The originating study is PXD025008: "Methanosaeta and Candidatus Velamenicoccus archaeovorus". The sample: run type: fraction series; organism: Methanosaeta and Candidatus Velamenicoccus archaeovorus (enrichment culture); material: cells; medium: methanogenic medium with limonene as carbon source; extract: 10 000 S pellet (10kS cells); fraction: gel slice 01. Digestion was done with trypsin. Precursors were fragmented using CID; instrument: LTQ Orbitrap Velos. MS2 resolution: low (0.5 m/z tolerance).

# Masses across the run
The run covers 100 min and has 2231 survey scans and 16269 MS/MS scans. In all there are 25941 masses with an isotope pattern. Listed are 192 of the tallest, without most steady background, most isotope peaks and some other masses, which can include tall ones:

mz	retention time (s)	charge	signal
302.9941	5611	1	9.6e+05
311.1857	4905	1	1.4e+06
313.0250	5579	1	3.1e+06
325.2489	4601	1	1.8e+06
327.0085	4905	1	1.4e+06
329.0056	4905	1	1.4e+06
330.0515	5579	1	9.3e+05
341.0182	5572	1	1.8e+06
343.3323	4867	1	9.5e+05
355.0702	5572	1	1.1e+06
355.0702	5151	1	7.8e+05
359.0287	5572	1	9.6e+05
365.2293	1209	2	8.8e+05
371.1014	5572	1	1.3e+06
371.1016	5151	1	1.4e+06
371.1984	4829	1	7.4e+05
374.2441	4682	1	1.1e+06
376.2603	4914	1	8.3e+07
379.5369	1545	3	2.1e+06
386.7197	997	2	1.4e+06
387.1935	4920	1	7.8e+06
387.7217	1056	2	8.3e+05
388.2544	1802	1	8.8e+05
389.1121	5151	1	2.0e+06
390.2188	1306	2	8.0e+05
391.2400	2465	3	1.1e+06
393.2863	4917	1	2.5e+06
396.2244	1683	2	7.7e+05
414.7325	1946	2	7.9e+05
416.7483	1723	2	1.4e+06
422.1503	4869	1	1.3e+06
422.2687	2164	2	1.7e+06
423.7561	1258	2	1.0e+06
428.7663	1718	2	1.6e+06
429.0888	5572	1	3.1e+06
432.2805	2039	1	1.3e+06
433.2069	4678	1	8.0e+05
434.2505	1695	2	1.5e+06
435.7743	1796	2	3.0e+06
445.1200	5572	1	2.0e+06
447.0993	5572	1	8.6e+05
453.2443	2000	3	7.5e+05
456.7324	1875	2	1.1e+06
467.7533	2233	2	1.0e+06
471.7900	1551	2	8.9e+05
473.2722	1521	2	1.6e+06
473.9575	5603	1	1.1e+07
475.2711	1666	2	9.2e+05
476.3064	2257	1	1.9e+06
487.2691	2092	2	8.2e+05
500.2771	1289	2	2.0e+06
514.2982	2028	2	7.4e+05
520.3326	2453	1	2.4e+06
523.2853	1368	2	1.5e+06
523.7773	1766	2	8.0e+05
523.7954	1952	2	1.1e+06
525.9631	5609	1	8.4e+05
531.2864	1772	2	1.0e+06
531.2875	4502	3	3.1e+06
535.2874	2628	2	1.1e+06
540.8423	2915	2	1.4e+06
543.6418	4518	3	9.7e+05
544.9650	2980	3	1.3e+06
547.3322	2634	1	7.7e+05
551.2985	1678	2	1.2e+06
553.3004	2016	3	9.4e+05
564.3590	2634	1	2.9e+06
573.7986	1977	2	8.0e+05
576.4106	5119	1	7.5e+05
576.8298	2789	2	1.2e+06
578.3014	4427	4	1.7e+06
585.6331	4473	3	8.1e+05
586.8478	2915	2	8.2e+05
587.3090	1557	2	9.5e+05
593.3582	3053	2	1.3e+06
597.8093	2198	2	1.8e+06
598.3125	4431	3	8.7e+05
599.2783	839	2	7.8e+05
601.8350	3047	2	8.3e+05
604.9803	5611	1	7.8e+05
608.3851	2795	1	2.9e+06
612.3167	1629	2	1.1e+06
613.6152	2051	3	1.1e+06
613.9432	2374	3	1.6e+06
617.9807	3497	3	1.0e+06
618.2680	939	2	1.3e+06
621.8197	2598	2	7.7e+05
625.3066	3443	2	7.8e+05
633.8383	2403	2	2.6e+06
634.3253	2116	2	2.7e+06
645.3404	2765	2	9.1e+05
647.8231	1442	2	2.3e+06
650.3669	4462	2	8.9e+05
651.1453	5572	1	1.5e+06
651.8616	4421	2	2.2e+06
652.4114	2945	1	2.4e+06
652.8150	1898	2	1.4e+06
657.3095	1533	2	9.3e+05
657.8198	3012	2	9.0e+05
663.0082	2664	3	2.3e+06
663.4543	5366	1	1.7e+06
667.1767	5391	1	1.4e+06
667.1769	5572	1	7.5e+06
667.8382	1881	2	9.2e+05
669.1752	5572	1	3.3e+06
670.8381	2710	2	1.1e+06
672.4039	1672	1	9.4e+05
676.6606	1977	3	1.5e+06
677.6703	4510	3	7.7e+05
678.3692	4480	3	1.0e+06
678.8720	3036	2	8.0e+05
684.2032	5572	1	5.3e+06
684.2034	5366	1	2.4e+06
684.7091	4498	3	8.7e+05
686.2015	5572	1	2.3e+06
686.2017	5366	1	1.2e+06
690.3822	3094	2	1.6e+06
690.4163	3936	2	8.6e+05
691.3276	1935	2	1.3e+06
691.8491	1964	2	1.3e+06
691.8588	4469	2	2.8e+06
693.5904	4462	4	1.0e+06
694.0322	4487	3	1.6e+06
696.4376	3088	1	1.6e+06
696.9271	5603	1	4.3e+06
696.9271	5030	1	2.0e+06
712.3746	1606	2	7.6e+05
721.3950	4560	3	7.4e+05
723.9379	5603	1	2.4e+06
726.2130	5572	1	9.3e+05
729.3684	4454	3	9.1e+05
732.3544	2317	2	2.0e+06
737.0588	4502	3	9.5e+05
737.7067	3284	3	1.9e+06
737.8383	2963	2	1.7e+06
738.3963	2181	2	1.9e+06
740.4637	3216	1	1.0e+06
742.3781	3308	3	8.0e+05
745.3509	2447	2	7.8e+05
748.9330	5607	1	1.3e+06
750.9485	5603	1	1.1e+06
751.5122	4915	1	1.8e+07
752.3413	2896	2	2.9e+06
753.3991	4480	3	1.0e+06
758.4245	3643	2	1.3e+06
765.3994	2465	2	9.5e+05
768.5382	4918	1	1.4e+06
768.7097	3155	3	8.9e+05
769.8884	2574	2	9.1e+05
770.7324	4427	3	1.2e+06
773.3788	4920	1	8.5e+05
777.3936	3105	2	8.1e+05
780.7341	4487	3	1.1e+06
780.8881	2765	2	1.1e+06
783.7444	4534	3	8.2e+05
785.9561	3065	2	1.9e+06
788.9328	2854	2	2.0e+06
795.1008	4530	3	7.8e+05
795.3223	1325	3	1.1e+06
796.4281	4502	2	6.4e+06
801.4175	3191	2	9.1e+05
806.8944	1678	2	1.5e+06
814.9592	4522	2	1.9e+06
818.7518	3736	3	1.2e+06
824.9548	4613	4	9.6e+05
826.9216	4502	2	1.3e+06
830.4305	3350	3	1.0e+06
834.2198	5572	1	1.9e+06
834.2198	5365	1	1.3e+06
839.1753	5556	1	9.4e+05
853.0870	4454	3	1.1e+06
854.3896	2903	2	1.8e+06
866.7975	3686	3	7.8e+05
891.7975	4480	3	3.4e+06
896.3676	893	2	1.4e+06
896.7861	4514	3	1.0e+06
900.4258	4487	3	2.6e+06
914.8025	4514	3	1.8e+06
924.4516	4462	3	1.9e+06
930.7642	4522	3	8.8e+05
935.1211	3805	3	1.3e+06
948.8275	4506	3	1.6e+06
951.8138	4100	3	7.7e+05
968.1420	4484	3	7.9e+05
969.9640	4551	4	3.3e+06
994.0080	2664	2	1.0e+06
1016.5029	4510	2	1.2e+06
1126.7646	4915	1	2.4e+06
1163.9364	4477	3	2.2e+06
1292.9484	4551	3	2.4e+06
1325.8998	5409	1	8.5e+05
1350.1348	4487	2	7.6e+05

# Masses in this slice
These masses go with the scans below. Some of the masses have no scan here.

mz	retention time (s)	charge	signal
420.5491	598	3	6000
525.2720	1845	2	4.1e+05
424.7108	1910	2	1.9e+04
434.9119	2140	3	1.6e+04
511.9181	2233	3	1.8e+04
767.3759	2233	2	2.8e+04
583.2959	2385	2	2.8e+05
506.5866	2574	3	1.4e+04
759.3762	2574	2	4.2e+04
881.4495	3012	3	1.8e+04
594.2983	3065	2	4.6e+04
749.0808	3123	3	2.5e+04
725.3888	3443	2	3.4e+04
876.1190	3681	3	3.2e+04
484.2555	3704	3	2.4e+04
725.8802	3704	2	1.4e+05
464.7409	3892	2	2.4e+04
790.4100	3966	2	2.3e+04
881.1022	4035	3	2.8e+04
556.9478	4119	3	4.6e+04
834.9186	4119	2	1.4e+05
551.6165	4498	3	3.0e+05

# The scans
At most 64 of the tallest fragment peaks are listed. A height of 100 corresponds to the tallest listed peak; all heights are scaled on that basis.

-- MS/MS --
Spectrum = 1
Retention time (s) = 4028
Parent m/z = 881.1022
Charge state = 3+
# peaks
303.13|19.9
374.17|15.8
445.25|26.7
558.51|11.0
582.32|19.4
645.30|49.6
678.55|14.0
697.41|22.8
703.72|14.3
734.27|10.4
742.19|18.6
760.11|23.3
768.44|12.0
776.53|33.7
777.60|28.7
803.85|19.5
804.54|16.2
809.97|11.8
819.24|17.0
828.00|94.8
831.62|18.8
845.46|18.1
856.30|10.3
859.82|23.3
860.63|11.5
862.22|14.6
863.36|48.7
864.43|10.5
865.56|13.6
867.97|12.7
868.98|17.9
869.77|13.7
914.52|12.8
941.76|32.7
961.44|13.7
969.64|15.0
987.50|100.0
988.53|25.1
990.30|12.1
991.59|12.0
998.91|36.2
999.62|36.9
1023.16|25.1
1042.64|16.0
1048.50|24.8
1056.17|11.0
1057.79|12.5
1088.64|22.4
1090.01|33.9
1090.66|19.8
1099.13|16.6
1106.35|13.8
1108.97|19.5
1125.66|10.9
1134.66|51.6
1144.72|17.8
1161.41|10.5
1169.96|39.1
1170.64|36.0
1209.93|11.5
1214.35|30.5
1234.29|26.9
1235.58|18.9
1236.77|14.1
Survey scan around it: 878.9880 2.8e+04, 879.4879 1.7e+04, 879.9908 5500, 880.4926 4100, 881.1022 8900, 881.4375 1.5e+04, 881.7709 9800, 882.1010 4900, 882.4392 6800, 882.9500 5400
Proposed sequence: LTPLTAYQVTFNDESGQMSIAAGAR [firm]
Ion assignments: 987.50 = b9, 828.00 = y16++, 1134.66 = b21++, 645.30 = y7, 1169.96 = b22++, 998.91 = b18++, 1090.01 = b20-H2O++, 776.53 = y8, 941.76 = y18++, 1214.35 = y23++, 1234.29 = b24++, 445.25 = y5, 988.53 = b9 13C, 1023.16 = y19++, 1048.50 = y11, 1088.64 = b10, 303.13 = y3, 1108.97 = y21++, 1235.58 = b11, 1099.13 = b20++, 1042.64 = b19++, 374.17 = y4, 703.72 = y14++, 1236.77 = b11 13C, 961.44 = y10, 1125.66 = b21-H2O++

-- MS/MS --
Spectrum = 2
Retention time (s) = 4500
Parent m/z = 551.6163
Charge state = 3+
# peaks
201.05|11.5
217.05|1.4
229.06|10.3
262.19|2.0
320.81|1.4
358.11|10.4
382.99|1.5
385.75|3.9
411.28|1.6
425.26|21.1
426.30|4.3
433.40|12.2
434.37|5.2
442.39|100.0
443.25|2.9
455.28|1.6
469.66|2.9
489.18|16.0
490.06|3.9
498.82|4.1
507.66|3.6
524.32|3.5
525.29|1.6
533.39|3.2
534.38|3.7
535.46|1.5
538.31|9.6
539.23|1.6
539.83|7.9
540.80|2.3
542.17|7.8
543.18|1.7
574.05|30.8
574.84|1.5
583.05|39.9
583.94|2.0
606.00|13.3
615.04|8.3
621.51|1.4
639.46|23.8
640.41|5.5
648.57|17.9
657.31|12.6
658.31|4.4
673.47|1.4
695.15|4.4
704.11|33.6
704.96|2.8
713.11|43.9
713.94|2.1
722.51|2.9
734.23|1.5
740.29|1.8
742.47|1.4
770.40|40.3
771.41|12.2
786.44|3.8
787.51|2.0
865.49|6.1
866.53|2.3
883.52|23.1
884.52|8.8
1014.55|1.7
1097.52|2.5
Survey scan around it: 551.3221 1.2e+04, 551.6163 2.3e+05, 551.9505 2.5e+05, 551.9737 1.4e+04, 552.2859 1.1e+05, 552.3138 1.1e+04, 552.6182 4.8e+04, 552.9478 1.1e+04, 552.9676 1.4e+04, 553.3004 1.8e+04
Proposed sequence: DIEMPALPFTIYSR [firm]
Ion assignments: 442.39 = y7++, 713.11 = y12++, 770.40 = b7, 583.05 = y10++, 704.11 = y12-H2O++, 574.05 = y10-H2O++, 639.46 = y5 or y11-H2O++, 883.52 = y7, 425.26 = y3, 648.57 = y11++, 489.18 = b4, 606.00 = b11-H2O++, 657.31 = b6, 433.40 = y7-H2O++, 771.41 = b7 13C, 201.05 = a2, 358.11 = b3, 229.06 = b2, 538.31 = y4, 884.52 = y7 13C, 615.04 = b11++, 865.49 = y7-H2O, 658.31 = b6 13C, 426.30 = y3 13C, 490.06 = b4 13C, 385.75 = b7++, 786.44 = y6, 534.38 = y9++, 1097.52 = b10-H2O, 866.53 = y7-H2O 13C, 787.51 = y6 13C, 262.19 = y2, 1014.55 = b9, 539.23 = y4 13C

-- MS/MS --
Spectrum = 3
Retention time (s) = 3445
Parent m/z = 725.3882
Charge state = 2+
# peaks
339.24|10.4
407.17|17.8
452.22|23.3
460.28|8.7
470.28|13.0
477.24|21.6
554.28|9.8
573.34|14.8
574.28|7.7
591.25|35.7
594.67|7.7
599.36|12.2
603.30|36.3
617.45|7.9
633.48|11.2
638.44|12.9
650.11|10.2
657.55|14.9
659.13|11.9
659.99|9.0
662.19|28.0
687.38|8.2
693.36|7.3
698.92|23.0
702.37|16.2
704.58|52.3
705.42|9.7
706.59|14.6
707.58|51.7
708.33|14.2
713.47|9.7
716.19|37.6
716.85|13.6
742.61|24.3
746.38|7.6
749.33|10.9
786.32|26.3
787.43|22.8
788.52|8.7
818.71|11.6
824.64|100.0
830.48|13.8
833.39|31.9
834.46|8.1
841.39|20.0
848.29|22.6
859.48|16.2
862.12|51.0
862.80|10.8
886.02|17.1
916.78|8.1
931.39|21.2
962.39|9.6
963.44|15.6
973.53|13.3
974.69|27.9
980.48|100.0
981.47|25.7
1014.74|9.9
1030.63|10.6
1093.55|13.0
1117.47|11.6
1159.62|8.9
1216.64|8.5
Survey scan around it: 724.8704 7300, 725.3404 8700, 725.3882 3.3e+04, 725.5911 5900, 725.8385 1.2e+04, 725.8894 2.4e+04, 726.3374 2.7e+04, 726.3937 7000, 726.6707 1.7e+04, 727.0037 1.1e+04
Proposed sequence: ALATIFELNGSASR [firm]
Ion assignments: 980.48 = y9, 704.58 = y7, 716.19 = precursor-H2O++, 591.25 = y6, 833.39 = y8, 981.47 = y9 13C, 452.22 = b5-H2O, 477.24 = y5, 841.39 = b8-H2O, 859.48 = b8, 963.44 = y9-NH3, 973.53 = b9, 1093.55 = y10, 470.28 = b5, 599.36 = b6-H2O, 633.48 = y12++, 1030.63 = b10, 339.24 = b4-H2O, 705.42 = y7 13C, 687.38 = y7-NH3, 834.46 = y8 13C, 617.45 = b6, 746.38 = b7

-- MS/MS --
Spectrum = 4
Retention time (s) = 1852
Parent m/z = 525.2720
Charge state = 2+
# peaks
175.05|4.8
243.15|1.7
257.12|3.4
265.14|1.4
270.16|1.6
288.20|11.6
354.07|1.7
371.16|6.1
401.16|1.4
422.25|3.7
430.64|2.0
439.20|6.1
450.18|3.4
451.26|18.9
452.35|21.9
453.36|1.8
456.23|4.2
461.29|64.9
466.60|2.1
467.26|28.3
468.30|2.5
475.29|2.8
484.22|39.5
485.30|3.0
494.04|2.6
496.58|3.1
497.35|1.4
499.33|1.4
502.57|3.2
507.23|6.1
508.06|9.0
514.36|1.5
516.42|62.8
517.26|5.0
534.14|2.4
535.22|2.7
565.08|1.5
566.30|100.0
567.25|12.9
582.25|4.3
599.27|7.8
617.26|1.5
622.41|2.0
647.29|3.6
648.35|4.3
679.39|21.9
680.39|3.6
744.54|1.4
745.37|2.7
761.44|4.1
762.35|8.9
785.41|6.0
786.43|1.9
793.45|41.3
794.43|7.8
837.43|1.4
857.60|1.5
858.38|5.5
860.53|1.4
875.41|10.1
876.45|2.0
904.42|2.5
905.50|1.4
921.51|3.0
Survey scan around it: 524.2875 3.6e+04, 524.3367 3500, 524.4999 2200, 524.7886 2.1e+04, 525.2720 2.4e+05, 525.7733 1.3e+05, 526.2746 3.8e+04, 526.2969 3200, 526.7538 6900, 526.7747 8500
Proposed sequence: GAQNIDYLR [firm]
Ion assignments: 566.30 = y4, 461.29 = y7++, 516.42 = precursor-H2O++, 793.45 = y6, 484.22 = b5, 467.26 = b5-NH3, 679.39 = y5, 452.35 = y7-H2O++, 451.26 = y3, 567.25 = y4 13C, 288.20 = y2, 875.41 = b8, 762.35 = b7, 794.43 = y6 13C, 599.27 = b6, 371.16 = b4, 858.38 = b8-NH3, 175.05 = y1, 582.25 = b6-NH3, 456.23 = a5, 680.39 = y5 13C, 257.12 = b3, 485.30 = b5 13C, 921.51 = y7, 745.37 = b7-NH3, 904.42 = y7-NH3, 468.30 = b5-NH3 13C, 876.45 = b8 13C, 905.50 = y7-NH3 13C

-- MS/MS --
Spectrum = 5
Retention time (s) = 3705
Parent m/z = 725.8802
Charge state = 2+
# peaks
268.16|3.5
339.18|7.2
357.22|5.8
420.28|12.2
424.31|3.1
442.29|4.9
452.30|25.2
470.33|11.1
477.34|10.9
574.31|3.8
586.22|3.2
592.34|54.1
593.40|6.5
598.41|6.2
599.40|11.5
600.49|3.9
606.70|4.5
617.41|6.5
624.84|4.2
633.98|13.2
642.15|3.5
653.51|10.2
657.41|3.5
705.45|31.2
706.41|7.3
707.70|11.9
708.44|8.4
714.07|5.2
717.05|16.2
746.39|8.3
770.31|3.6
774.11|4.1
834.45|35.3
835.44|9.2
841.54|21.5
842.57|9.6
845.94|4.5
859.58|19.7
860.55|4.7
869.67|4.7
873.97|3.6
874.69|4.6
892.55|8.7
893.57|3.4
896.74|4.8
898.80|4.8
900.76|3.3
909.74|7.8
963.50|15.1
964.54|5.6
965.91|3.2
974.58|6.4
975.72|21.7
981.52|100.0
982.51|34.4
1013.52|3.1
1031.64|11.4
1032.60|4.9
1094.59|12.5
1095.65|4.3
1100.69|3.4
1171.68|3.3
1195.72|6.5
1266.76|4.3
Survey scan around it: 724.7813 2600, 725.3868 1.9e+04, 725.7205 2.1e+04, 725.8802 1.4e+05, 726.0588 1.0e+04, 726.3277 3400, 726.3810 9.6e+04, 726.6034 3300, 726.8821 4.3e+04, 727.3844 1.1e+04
Relative to scan 3, the neutral mass is about 0.98 Da heavier. Recurring here: scan 3's b5, b6, b7, b8, y5 and y12++.
Proposed sequence: ALATIFELN[Deamidated]GSASR [firm]
Ion assignments: 981.52 = y9, 592.34 = y6, 834.45 = y8, 982.51 = y9 13C, 705.45 = y7, 452.30 = b5-H2O, 841.54 = b8-H2O, 859.58 = b8, 717.05 = precursor-H2O++, 963.50 = y9-H2O, 633.98 = y12++, 1094.59 = y10, 420.28 = y4, 599.40 = b6-H2O, 1031.64 = b10, 470.33 = b5, 477.34 = y5, 842.57 = b8-H2O 13C, 835.44 = y8 13C, 746.39 = b7, 706.41 = y7 13C, 339.18 = b4-H2O, 1195.72 = y11, 593.40 = y6 13C, 617.41 = b6, 974.58 = b9, 598.41 = y11++, 357.22 = b4, 442.29 = a5, 1032.60 = b10 13C, 860.55 = b8 13C, 1095.65 = y10 13C, 1266.76 = y12, 600.49 = b6-H2O 13C, 574.31 = y6-H2O, 1100.69 = b11-H2O, 1171.68 = b12-H2O, 1013.52 = b10-H2O

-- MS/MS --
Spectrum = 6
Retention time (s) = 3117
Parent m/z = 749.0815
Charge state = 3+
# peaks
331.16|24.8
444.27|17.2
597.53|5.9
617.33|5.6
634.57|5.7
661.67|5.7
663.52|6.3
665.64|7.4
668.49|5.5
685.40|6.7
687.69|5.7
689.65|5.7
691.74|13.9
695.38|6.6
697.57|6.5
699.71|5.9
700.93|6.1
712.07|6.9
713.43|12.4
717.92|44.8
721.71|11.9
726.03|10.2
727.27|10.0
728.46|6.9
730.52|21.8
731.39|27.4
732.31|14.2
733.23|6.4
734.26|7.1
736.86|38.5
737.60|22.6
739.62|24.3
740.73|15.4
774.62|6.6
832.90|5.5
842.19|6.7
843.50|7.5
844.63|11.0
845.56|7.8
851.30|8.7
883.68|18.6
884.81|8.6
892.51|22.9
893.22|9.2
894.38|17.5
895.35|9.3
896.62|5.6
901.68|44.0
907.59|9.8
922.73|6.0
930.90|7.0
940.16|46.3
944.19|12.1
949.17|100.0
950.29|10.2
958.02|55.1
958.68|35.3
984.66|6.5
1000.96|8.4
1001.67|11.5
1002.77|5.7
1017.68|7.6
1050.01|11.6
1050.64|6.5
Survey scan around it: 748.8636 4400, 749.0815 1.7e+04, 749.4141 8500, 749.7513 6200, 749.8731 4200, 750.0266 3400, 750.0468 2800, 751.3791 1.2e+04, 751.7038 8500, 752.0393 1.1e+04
Proposed sequence: VAEVKSETASILTAAQTTIPSK [tentative]
Ion assignments: 949.17 = b19-H2O++, 958.02 = b19++, 901.68 = b18++, 736.86 = b15++, 331.16 = y3, 892.51 = b18-H2O++, 444.27 = y4, 1050.01 = b21++, 844.63 = b8, 1017.68 = y10, 774.62 = y7, 700.93 = b14++

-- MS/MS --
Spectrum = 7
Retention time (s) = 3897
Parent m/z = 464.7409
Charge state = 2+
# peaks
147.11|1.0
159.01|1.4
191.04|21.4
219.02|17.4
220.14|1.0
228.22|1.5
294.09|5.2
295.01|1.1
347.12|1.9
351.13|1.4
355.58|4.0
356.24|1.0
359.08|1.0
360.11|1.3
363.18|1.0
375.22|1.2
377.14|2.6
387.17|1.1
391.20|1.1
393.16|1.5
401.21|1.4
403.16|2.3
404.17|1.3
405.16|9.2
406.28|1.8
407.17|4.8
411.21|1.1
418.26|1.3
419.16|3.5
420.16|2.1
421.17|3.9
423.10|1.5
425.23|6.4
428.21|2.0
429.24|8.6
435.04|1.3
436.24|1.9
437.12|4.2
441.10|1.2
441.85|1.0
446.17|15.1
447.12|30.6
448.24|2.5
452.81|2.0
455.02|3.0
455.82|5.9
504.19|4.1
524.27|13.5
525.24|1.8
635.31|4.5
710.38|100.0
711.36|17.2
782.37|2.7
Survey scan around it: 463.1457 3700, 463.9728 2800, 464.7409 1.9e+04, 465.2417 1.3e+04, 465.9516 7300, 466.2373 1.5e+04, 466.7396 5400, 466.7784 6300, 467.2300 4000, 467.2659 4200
Proposed sequence: AFWVMFK [firm]
Ion assignments: 710.38 = y5, 191.04 = a2, 219.02 = b2, 711.36 = y5 13C, 524.27 = y4, 405.16 = b3, 429.24 = y6++, 425.23 = y3, 455.82 = precursor-H2O++, 294.09 = y2, 407.17 = y3-H2O, 635.31 = b5, 504.19 = b4, 355.58 = y5++, 782.37 = b6, 377.14 = a3, 525.24 = y4 13C, 406.28 = b3 13C

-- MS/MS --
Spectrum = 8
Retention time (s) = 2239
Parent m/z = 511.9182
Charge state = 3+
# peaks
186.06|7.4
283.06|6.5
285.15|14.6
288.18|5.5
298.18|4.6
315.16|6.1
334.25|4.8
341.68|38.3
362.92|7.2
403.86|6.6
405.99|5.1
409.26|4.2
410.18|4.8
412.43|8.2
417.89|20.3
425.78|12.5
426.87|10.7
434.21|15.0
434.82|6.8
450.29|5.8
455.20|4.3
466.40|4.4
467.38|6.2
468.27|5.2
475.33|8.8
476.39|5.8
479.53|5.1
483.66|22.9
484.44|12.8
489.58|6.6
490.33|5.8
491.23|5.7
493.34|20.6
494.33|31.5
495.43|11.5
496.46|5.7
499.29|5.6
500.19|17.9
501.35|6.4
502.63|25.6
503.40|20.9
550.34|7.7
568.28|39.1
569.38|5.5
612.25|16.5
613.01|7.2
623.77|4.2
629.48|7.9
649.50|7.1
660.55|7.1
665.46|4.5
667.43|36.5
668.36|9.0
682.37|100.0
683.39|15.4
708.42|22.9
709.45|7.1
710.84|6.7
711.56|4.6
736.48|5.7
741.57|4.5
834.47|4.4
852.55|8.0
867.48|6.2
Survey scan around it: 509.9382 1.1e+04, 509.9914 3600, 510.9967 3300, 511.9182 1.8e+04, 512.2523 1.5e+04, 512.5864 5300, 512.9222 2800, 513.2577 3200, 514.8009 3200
Proposed sequence: FYTGVVGQPM[Oxidation]YQK [firm]
Ion assignments: 682.37 = y5, 568.28 = b5, 341.68 = y5++, 667.43 = b6, 483.66 = y8++, 417.89 = b8-H2O++, 612.25 = y11++, 683.39 = y5 13C, 434.21 = y7++, 668.36 = b6 13C, 475.33 = b9++, 412.43 = b3, 852.55 = b8, 550.34 = b5-H2O, 867.48 = y7, 569.38 = b5 13C, 405.99 = y6++

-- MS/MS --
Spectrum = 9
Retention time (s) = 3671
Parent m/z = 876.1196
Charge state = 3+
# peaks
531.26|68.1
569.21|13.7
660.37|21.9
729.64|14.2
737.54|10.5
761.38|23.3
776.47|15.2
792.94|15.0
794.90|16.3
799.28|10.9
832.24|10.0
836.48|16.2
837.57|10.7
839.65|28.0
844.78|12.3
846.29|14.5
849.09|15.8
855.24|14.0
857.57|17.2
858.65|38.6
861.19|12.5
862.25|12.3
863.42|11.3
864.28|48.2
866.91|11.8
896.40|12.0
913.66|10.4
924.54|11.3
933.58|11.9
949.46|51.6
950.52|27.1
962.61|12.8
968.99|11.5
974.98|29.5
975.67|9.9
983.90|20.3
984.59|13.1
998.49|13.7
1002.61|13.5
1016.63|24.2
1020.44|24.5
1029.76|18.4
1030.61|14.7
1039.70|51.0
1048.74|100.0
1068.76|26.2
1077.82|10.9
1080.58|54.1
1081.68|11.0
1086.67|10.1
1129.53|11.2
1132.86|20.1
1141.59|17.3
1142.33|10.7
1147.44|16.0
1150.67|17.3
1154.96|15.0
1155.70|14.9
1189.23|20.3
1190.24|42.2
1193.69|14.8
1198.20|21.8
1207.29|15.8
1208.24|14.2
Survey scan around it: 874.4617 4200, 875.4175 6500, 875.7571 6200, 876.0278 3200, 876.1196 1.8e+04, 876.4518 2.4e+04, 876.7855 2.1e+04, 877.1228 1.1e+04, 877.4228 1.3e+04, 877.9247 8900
Proposed sequence: NVIQNPAVLMPTLGSAASTTEPGETK [firm]
Ion assignments: 1048.74 = b21++, 531.26 = y5, 1080.58 = b10, 949.46 = y9, 1039.70 = b21-H2O++, 1190.24 = b24++, 839.65 = b17++ or y17++, 950.52 = y9 13C, 1020.44 = y10, 761.38 = y7, 660.37 = y6, 1029.76 = y21++, 1150.67 = y23++, 836.48 = b8, 1207.29 = y24++, 569.21 = b5, 933.58 = b19++, 1081.68 = b10 13C, 837.57 = b8 13C, 1086.67 = y22++

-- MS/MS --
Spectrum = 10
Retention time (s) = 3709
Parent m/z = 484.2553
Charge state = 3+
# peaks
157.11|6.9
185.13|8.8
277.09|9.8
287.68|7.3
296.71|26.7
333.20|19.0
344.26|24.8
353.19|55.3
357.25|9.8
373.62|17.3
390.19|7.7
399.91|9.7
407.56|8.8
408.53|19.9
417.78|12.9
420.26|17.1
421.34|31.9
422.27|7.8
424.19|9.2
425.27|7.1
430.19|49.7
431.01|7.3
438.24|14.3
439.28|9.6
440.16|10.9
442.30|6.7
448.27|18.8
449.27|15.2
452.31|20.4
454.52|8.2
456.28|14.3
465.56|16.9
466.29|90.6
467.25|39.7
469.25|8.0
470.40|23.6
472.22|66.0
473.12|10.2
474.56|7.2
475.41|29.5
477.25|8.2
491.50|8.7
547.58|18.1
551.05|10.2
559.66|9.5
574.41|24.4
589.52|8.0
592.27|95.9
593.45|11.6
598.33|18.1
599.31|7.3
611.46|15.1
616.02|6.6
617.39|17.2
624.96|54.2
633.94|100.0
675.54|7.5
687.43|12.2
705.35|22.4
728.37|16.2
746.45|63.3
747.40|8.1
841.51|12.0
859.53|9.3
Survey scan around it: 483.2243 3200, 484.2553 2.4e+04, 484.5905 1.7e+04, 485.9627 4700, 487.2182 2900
Same neutral mass as scan 5, in a different charge state and at about the same time. The peaks in common include scan 5's b7, b8, y4, y5, y6, y7, y11++ and y12++.
Proposed sequence: ALATIFELN[Deamidated]GSASR [firm]
Ion assignments: 633.94 = y12++, 592.27 = y6, 746.45 = b7, 353.19 = y7++, 624.96 = y12-H2O++, 430.19 = b8++, 421.34 = b8-H2O++, 296.71 = y6++, 470.40 = b5, 705.35 = y7, 452.31 = b5-H2O, 333.20 = y3, 598.33 = y11++, 617.39 = b6, 420.26 = y4, 728.37 = b7-H2O, 417.78 = y8++, 841.51 = b8-H2O, 593.45 = y6 13C, 357.25 = b4, 859.53 = b8, 185.13 = b2, 491.50 = y9++, 477.25 = y5, 747.40 = b7 13C, 442.30 = a5

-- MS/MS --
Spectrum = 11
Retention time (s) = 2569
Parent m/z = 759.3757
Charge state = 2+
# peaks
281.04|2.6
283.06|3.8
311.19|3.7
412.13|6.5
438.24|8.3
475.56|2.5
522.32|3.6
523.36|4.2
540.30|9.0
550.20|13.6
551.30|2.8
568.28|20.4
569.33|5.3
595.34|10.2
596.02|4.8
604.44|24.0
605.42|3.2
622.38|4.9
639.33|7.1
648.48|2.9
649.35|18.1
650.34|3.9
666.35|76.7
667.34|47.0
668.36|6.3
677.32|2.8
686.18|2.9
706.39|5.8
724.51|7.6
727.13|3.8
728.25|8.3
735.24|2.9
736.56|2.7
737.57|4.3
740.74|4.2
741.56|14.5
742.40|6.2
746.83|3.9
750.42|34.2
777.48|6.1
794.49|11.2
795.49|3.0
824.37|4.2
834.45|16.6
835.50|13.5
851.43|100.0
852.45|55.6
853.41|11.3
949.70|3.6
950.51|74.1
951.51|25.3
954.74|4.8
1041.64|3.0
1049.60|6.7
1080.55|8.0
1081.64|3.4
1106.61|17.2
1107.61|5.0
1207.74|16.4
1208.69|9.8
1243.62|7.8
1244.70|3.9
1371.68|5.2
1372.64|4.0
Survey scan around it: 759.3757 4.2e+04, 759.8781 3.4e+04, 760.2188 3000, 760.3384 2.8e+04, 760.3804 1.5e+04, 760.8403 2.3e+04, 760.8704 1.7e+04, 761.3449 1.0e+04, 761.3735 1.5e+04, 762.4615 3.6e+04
Against scan 8, the neutral mass is about 16.00 Da lighter. The peaks in common include that scan's b3 and b5. Moved by the same mass, divided by the ion's charge: that scan's y5 to 666.35, y7 to 851.43, y11++ to 604.44.
Proposed sequence: FYTGVVGQPMYQK [firm]
Ion assignments: 851.43 = y7, 666.35 = y5, 950.51 = y8, 750.42 = precursor-H2O++, 951.51 = y8 13C, 604.44 = y11++, 568.28 = b5, 649.35 = b6-H2O or y5-NH3, 1106.61 = y10, 834.45 = b8-H2O or y7-NH3, 1207.74 = y11, 550.20 = b5-H2O, 794.49 = y6, 595.34 = y11-H2O++, 1208.69 = y11 13C, 540.30 = a5, 438.24 = y3, 1080.55 = b10, 1243.62 = b11, 724.51 = b7, 639.33 = a6, 1049.60 = y9, 412.13 = b3, 706.39 = b7-H2O, 569.33 = y4, 1371.68 = b12, 1107.61 = y10 13C, 1372.64 = b12 13C, 1244.70 = b11 13C, 311.19 = b2, 1081.64 = b10 13C, 795.49 = y6 13C

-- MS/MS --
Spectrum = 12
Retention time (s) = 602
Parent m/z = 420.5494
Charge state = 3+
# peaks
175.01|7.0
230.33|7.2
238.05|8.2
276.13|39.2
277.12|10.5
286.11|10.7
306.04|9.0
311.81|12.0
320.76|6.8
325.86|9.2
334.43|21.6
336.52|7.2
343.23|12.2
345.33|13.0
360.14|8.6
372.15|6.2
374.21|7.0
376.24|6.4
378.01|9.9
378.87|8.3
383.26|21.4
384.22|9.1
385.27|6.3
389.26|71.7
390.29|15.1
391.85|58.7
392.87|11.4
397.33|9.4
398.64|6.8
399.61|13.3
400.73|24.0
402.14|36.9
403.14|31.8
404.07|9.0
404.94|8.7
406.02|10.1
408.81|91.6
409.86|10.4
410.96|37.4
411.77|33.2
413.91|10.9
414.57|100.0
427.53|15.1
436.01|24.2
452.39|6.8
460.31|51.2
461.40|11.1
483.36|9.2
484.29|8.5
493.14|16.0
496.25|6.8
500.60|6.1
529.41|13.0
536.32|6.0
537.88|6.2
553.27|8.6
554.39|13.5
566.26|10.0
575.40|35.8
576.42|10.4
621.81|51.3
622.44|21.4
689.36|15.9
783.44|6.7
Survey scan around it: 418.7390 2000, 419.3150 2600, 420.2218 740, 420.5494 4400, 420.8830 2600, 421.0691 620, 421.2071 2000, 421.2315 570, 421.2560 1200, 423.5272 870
Proposed sequence: QKNEANDAITR [firm]
Ion assignments: 414.57 = precursor-H2O+++, 389.26 = y3, 391.85 = b7-H2O++, 460.31 = y4, 276.13 = y2, 575.40 = y5, 400.73 = b7++, 689.36 = y6, 390.29 = y3 13C, 345.33 = y6++, 343.23 = a3 or b6++, 461.40 = y4 13C, 286.11 = b5++, 576.42 = y5 13C, 566.26 = y10++, 553.27 = b5-H2O, 175.01 = y1

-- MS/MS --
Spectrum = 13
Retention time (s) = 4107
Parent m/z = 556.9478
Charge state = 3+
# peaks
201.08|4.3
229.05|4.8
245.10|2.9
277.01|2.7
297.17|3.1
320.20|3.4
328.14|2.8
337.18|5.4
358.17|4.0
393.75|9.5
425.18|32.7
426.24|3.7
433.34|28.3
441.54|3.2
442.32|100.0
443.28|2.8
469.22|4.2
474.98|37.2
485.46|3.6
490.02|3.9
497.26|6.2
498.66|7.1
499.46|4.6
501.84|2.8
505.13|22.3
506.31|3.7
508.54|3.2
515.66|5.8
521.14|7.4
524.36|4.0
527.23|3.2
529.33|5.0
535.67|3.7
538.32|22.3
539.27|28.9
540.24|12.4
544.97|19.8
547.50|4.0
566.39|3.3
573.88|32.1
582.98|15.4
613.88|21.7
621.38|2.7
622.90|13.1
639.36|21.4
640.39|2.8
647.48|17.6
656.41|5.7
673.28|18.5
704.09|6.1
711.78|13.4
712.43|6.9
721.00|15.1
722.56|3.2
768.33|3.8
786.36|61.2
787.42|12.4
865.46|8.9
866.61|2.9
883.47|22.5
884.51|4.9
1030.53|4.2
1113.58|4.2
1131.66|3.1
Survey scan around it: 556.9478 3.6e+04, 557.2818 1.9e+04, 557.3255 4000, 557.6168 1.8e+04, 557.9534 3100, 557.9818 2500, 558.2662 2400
Compared with scan 2, this peptide measures about 15.99 Da heavier. The peaks in common include that scan's b2, b3, y3, y4 and y10++. Shifted by that mass, divided by the ion's charge: that scan's b4 to 505.13, b6 to 673.28, b9 to 1030.53, b11++ to 622.90, y11++ to 656.41.
Proposed sequence: DIEM[Oxidation]PALPFTIYSR [firm]
Ion assignments: 442.32 = b8++ or y7++, 786.36 = y6 or b7, 425.18 = y3, 573.88 = y10-H2O++, 433.34 = b8-H2O++ or y7-H2O++, 883.47 = y7 or b8, 505.13 = b4, 538.32 = y4, 613.88 = b11-H2O++, 639.36 = y5, 673.28 = b6, 647.48 = y11-H2O++, 582.98 = y10++, 721.00 = y12++, 711.78 = y12-H2O++, 622.90 = b11++, 393.75 = b7++ or y6++, 865.46 = y7-H2O or b8-H2O, 656.41 = y11++, 229.05 = b2, 201.08 = a2, 1030.53 = b9, 358.17 = b3, 426.24 = y3 13C, 506.31 = b4 13C, 320.20 = y5++, 566.39 = b10++, 1131.66 = b10, 245.10 = y2-NH3, 640.39 = y5 13C, 621.38 = y5-H2O

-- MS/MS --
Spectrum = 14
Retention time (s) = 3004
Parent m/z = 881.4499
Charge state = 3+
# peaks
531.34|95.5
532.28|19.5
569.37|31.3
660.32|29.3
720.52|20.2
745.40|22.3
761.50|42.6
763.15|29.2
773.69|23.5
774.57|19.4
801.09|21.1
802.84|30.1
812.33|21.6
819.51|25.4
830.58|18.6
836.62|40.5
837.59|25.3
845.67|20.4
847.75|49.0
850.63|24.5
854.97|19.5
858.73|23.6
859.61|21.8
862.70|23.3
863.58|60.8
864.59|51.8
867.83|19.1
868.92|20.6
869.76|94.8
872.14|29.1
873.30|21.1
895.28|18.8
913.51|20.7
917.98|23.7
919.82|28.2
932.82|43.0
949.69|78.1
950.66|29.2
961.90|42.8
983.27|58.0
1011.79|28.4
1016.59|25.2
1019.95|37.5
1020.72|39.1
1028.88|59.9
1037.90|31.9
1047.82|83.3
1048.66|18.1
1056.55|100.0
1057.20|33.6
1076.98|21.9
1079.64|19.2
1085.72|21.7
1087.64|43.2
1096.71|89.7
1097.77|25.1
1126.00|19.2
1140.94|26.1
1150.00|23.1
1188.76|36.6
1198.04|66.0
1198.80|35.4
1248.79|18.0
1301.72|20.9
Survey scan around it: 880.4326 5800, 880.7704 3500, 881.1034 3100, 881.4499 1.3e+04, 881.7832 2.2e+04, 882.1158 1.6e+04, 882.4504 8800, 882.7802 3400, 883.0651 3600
Against scan 9, the neutral mass is about 15.99 Da heavier. The peaks in common include scan 9's b5, b8, y5, y6, y7 and y10. Shifted by that mass, divided by the ion's charge: scan 9's b10 to 1096.71, b21++ to 1056.55, b24++ to 1198.04, y21++ to 1037.90.
Proposed sequence: NVIQNPAVLM[Oxidation]PTLGSAASTTEPGETK [good]
Ion assignments: 1056.55 = b21++, 531.34 = y5, 1096.71 = b10, 1047.82 = b21-H2O++, 949.69 = b9 or y9, 1198.04 = b24++, 983.27 = b20-H2O++, 847.75 = b17++ or y17++, 932.82 = b19-H2O++, 761.50 = y7, 836.62 = b8, 1020.72 = y10, 1037.90 = y21++, 569.37 = b5, 660.32 = y6, 819.51 = b8-NH3, 837.59 = b8 13C, 1097.77 = b10 13C, 812.33 = b16++, 720.52 = b7-NH3, 532.28 = y5 13C, 1079.64 = b10-NH3, 1248.79 = b25++

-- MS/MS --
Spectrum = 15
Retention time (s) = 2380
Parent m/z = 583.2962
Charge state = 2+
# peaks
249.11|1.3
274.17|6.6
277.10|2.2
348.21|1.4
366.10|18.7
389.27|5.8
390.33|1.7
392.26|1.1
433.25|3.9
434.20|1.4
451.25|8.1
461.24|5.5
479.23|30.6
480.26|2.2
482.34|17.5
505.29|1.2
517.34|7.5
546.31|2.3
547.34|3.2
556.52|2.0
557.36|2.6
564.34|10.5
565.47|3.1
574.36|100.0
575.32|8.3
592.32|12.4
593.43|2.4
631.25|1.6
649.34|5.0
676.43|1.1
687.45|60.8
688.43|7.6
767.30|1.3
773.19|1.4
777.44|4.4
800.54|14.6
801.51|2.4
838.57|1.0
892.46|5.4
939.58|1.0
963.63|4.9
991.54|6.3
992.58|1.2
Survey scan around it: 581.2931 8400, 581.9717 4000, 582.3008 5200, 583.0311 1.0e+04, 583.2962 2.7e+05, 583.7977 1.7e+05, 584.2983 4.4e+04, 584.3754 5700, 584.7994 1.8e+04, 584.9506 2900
Proposed sequence: SDYILGQDVR [firm]
Ion assignments: 687.45 = y6, 479.23 = b4, 366.10 = b3, 482.34 = y8++, 800.54 = y7, 592.32 = b5, 564.34 = a5, 451.25 = a4, 688.43 = y6 13C, 517.34 = y4, 274.17 = y2, 991.54 = b9, 389.27 = y3, 461.24 = b4-H2O, 892.46 = b8, 649.34 = b6, 777.44 = b7, 557.36 = y5-NH3, 801.51 = y7 13C, 593.43 = b5 13C, 480.26 = b4 13C, 390.33 = y3 13C, 348.21 = b3-H2O, 992.58 = b9 13C

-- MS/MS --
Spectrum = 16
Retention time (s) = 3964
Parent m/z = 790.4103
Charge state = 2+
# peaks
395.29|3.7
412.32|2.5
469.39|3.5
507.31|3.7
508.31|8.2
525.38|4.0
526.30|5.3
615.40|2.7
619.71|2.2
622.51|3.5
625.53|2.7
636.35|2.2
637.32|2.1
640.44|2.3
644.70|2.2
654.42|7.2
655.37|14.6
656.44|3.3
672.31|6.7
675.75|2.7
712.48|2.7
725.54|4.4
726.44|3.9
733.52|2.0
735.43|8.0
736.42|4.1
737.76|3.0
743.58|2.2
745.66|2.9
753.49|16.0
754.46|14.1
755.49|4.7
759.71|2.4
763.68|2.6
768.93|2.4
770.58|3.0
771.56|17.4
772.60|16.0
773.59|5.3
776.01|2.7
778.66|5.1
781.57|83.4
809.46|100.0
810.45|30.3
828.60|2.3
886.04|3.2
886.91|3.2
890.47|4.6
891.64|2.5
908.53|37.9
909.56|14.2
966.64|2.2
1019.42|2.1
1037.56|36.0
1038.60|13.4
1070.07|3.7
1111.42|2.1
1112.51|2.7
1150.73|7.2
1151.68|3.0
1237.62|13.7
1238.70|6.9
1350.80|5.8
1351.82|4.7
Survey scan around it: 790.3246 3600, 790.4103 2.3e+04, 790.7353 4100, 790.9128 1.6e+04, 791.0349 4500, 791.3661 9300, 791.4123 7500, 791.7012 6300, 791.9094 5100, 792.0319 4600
Proposed sequence: QTISLEVPNEFFR [firm]
Ion assignments: 809.46 = y6, 781.57 = precursor-H2O++, 908.53 = y7, 1037.56 = y8, 810.45 = y6 13C, 771.56 = b7, 753.49 = b7-H2O, 655.37 = b6-NH3, 909.56 = y7 13C, 1237.62 = y10, 1038.60 = y8 13C, 654.42 = b6-H2O, 1150.73 = y9, 1238.70 = y10 13C, 672.31 = b6, 1350.80 = y11, 526.30 = b5-NH3, 1351.82 = y11 13C, 890.47 = y7-H2O, 525.38 = b5-H2O, 469.39 = y3, 656.44 = b6-NH3 13C, 1151.68 = y9 13C, 712.48 = y5, 412.32 = b4-H2O

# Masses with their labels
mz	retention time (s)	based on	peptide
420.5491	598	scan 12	QKNEANDAITR
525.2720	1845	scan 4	GAQNIDYLR
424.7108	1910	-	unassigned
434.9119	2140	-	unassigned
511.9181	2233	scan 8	FYTGVVGQPM[Oxidation]YQK
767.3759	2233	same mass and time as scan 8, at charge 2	FYTGVVGQPM[Oxidation]YQK
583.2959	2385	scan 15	SDYILGQDVR
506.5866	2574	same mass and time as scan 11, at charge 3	FYTGVVGQPMYQK
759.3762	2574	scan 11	FYTGVVGQPMYQK
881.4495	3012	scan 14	NVIQNPAVLM[Oxidation]PTLGSAASTTEPGETK
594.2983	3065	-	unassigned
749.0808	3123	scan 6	VAEVKSETASILTAAQTTIPSK (only a guess)
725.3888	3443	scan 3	ALATIFELNGSASR
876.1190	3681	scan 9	NVIQNPAVLMPTLGSAASTTEPGETK
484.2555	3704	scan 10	ALATIFELN[Deamidated]GSASR
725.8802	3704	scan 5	ALATIFELN[Deamidated]GSASR
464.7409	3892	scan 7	AFWVMFK
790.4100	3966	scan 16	QTISLEVPNEFFR
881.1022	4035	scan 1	LTPLTAYQVTFNDESGQMSIAAGAR
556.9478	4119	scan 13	DIEM[Oxidation]PALPFTIYSR
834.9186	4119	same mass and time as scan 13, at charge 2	DIEM[Oxidation]PALPFTIYSR
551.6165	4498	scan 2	DIEMPALPFTIYSR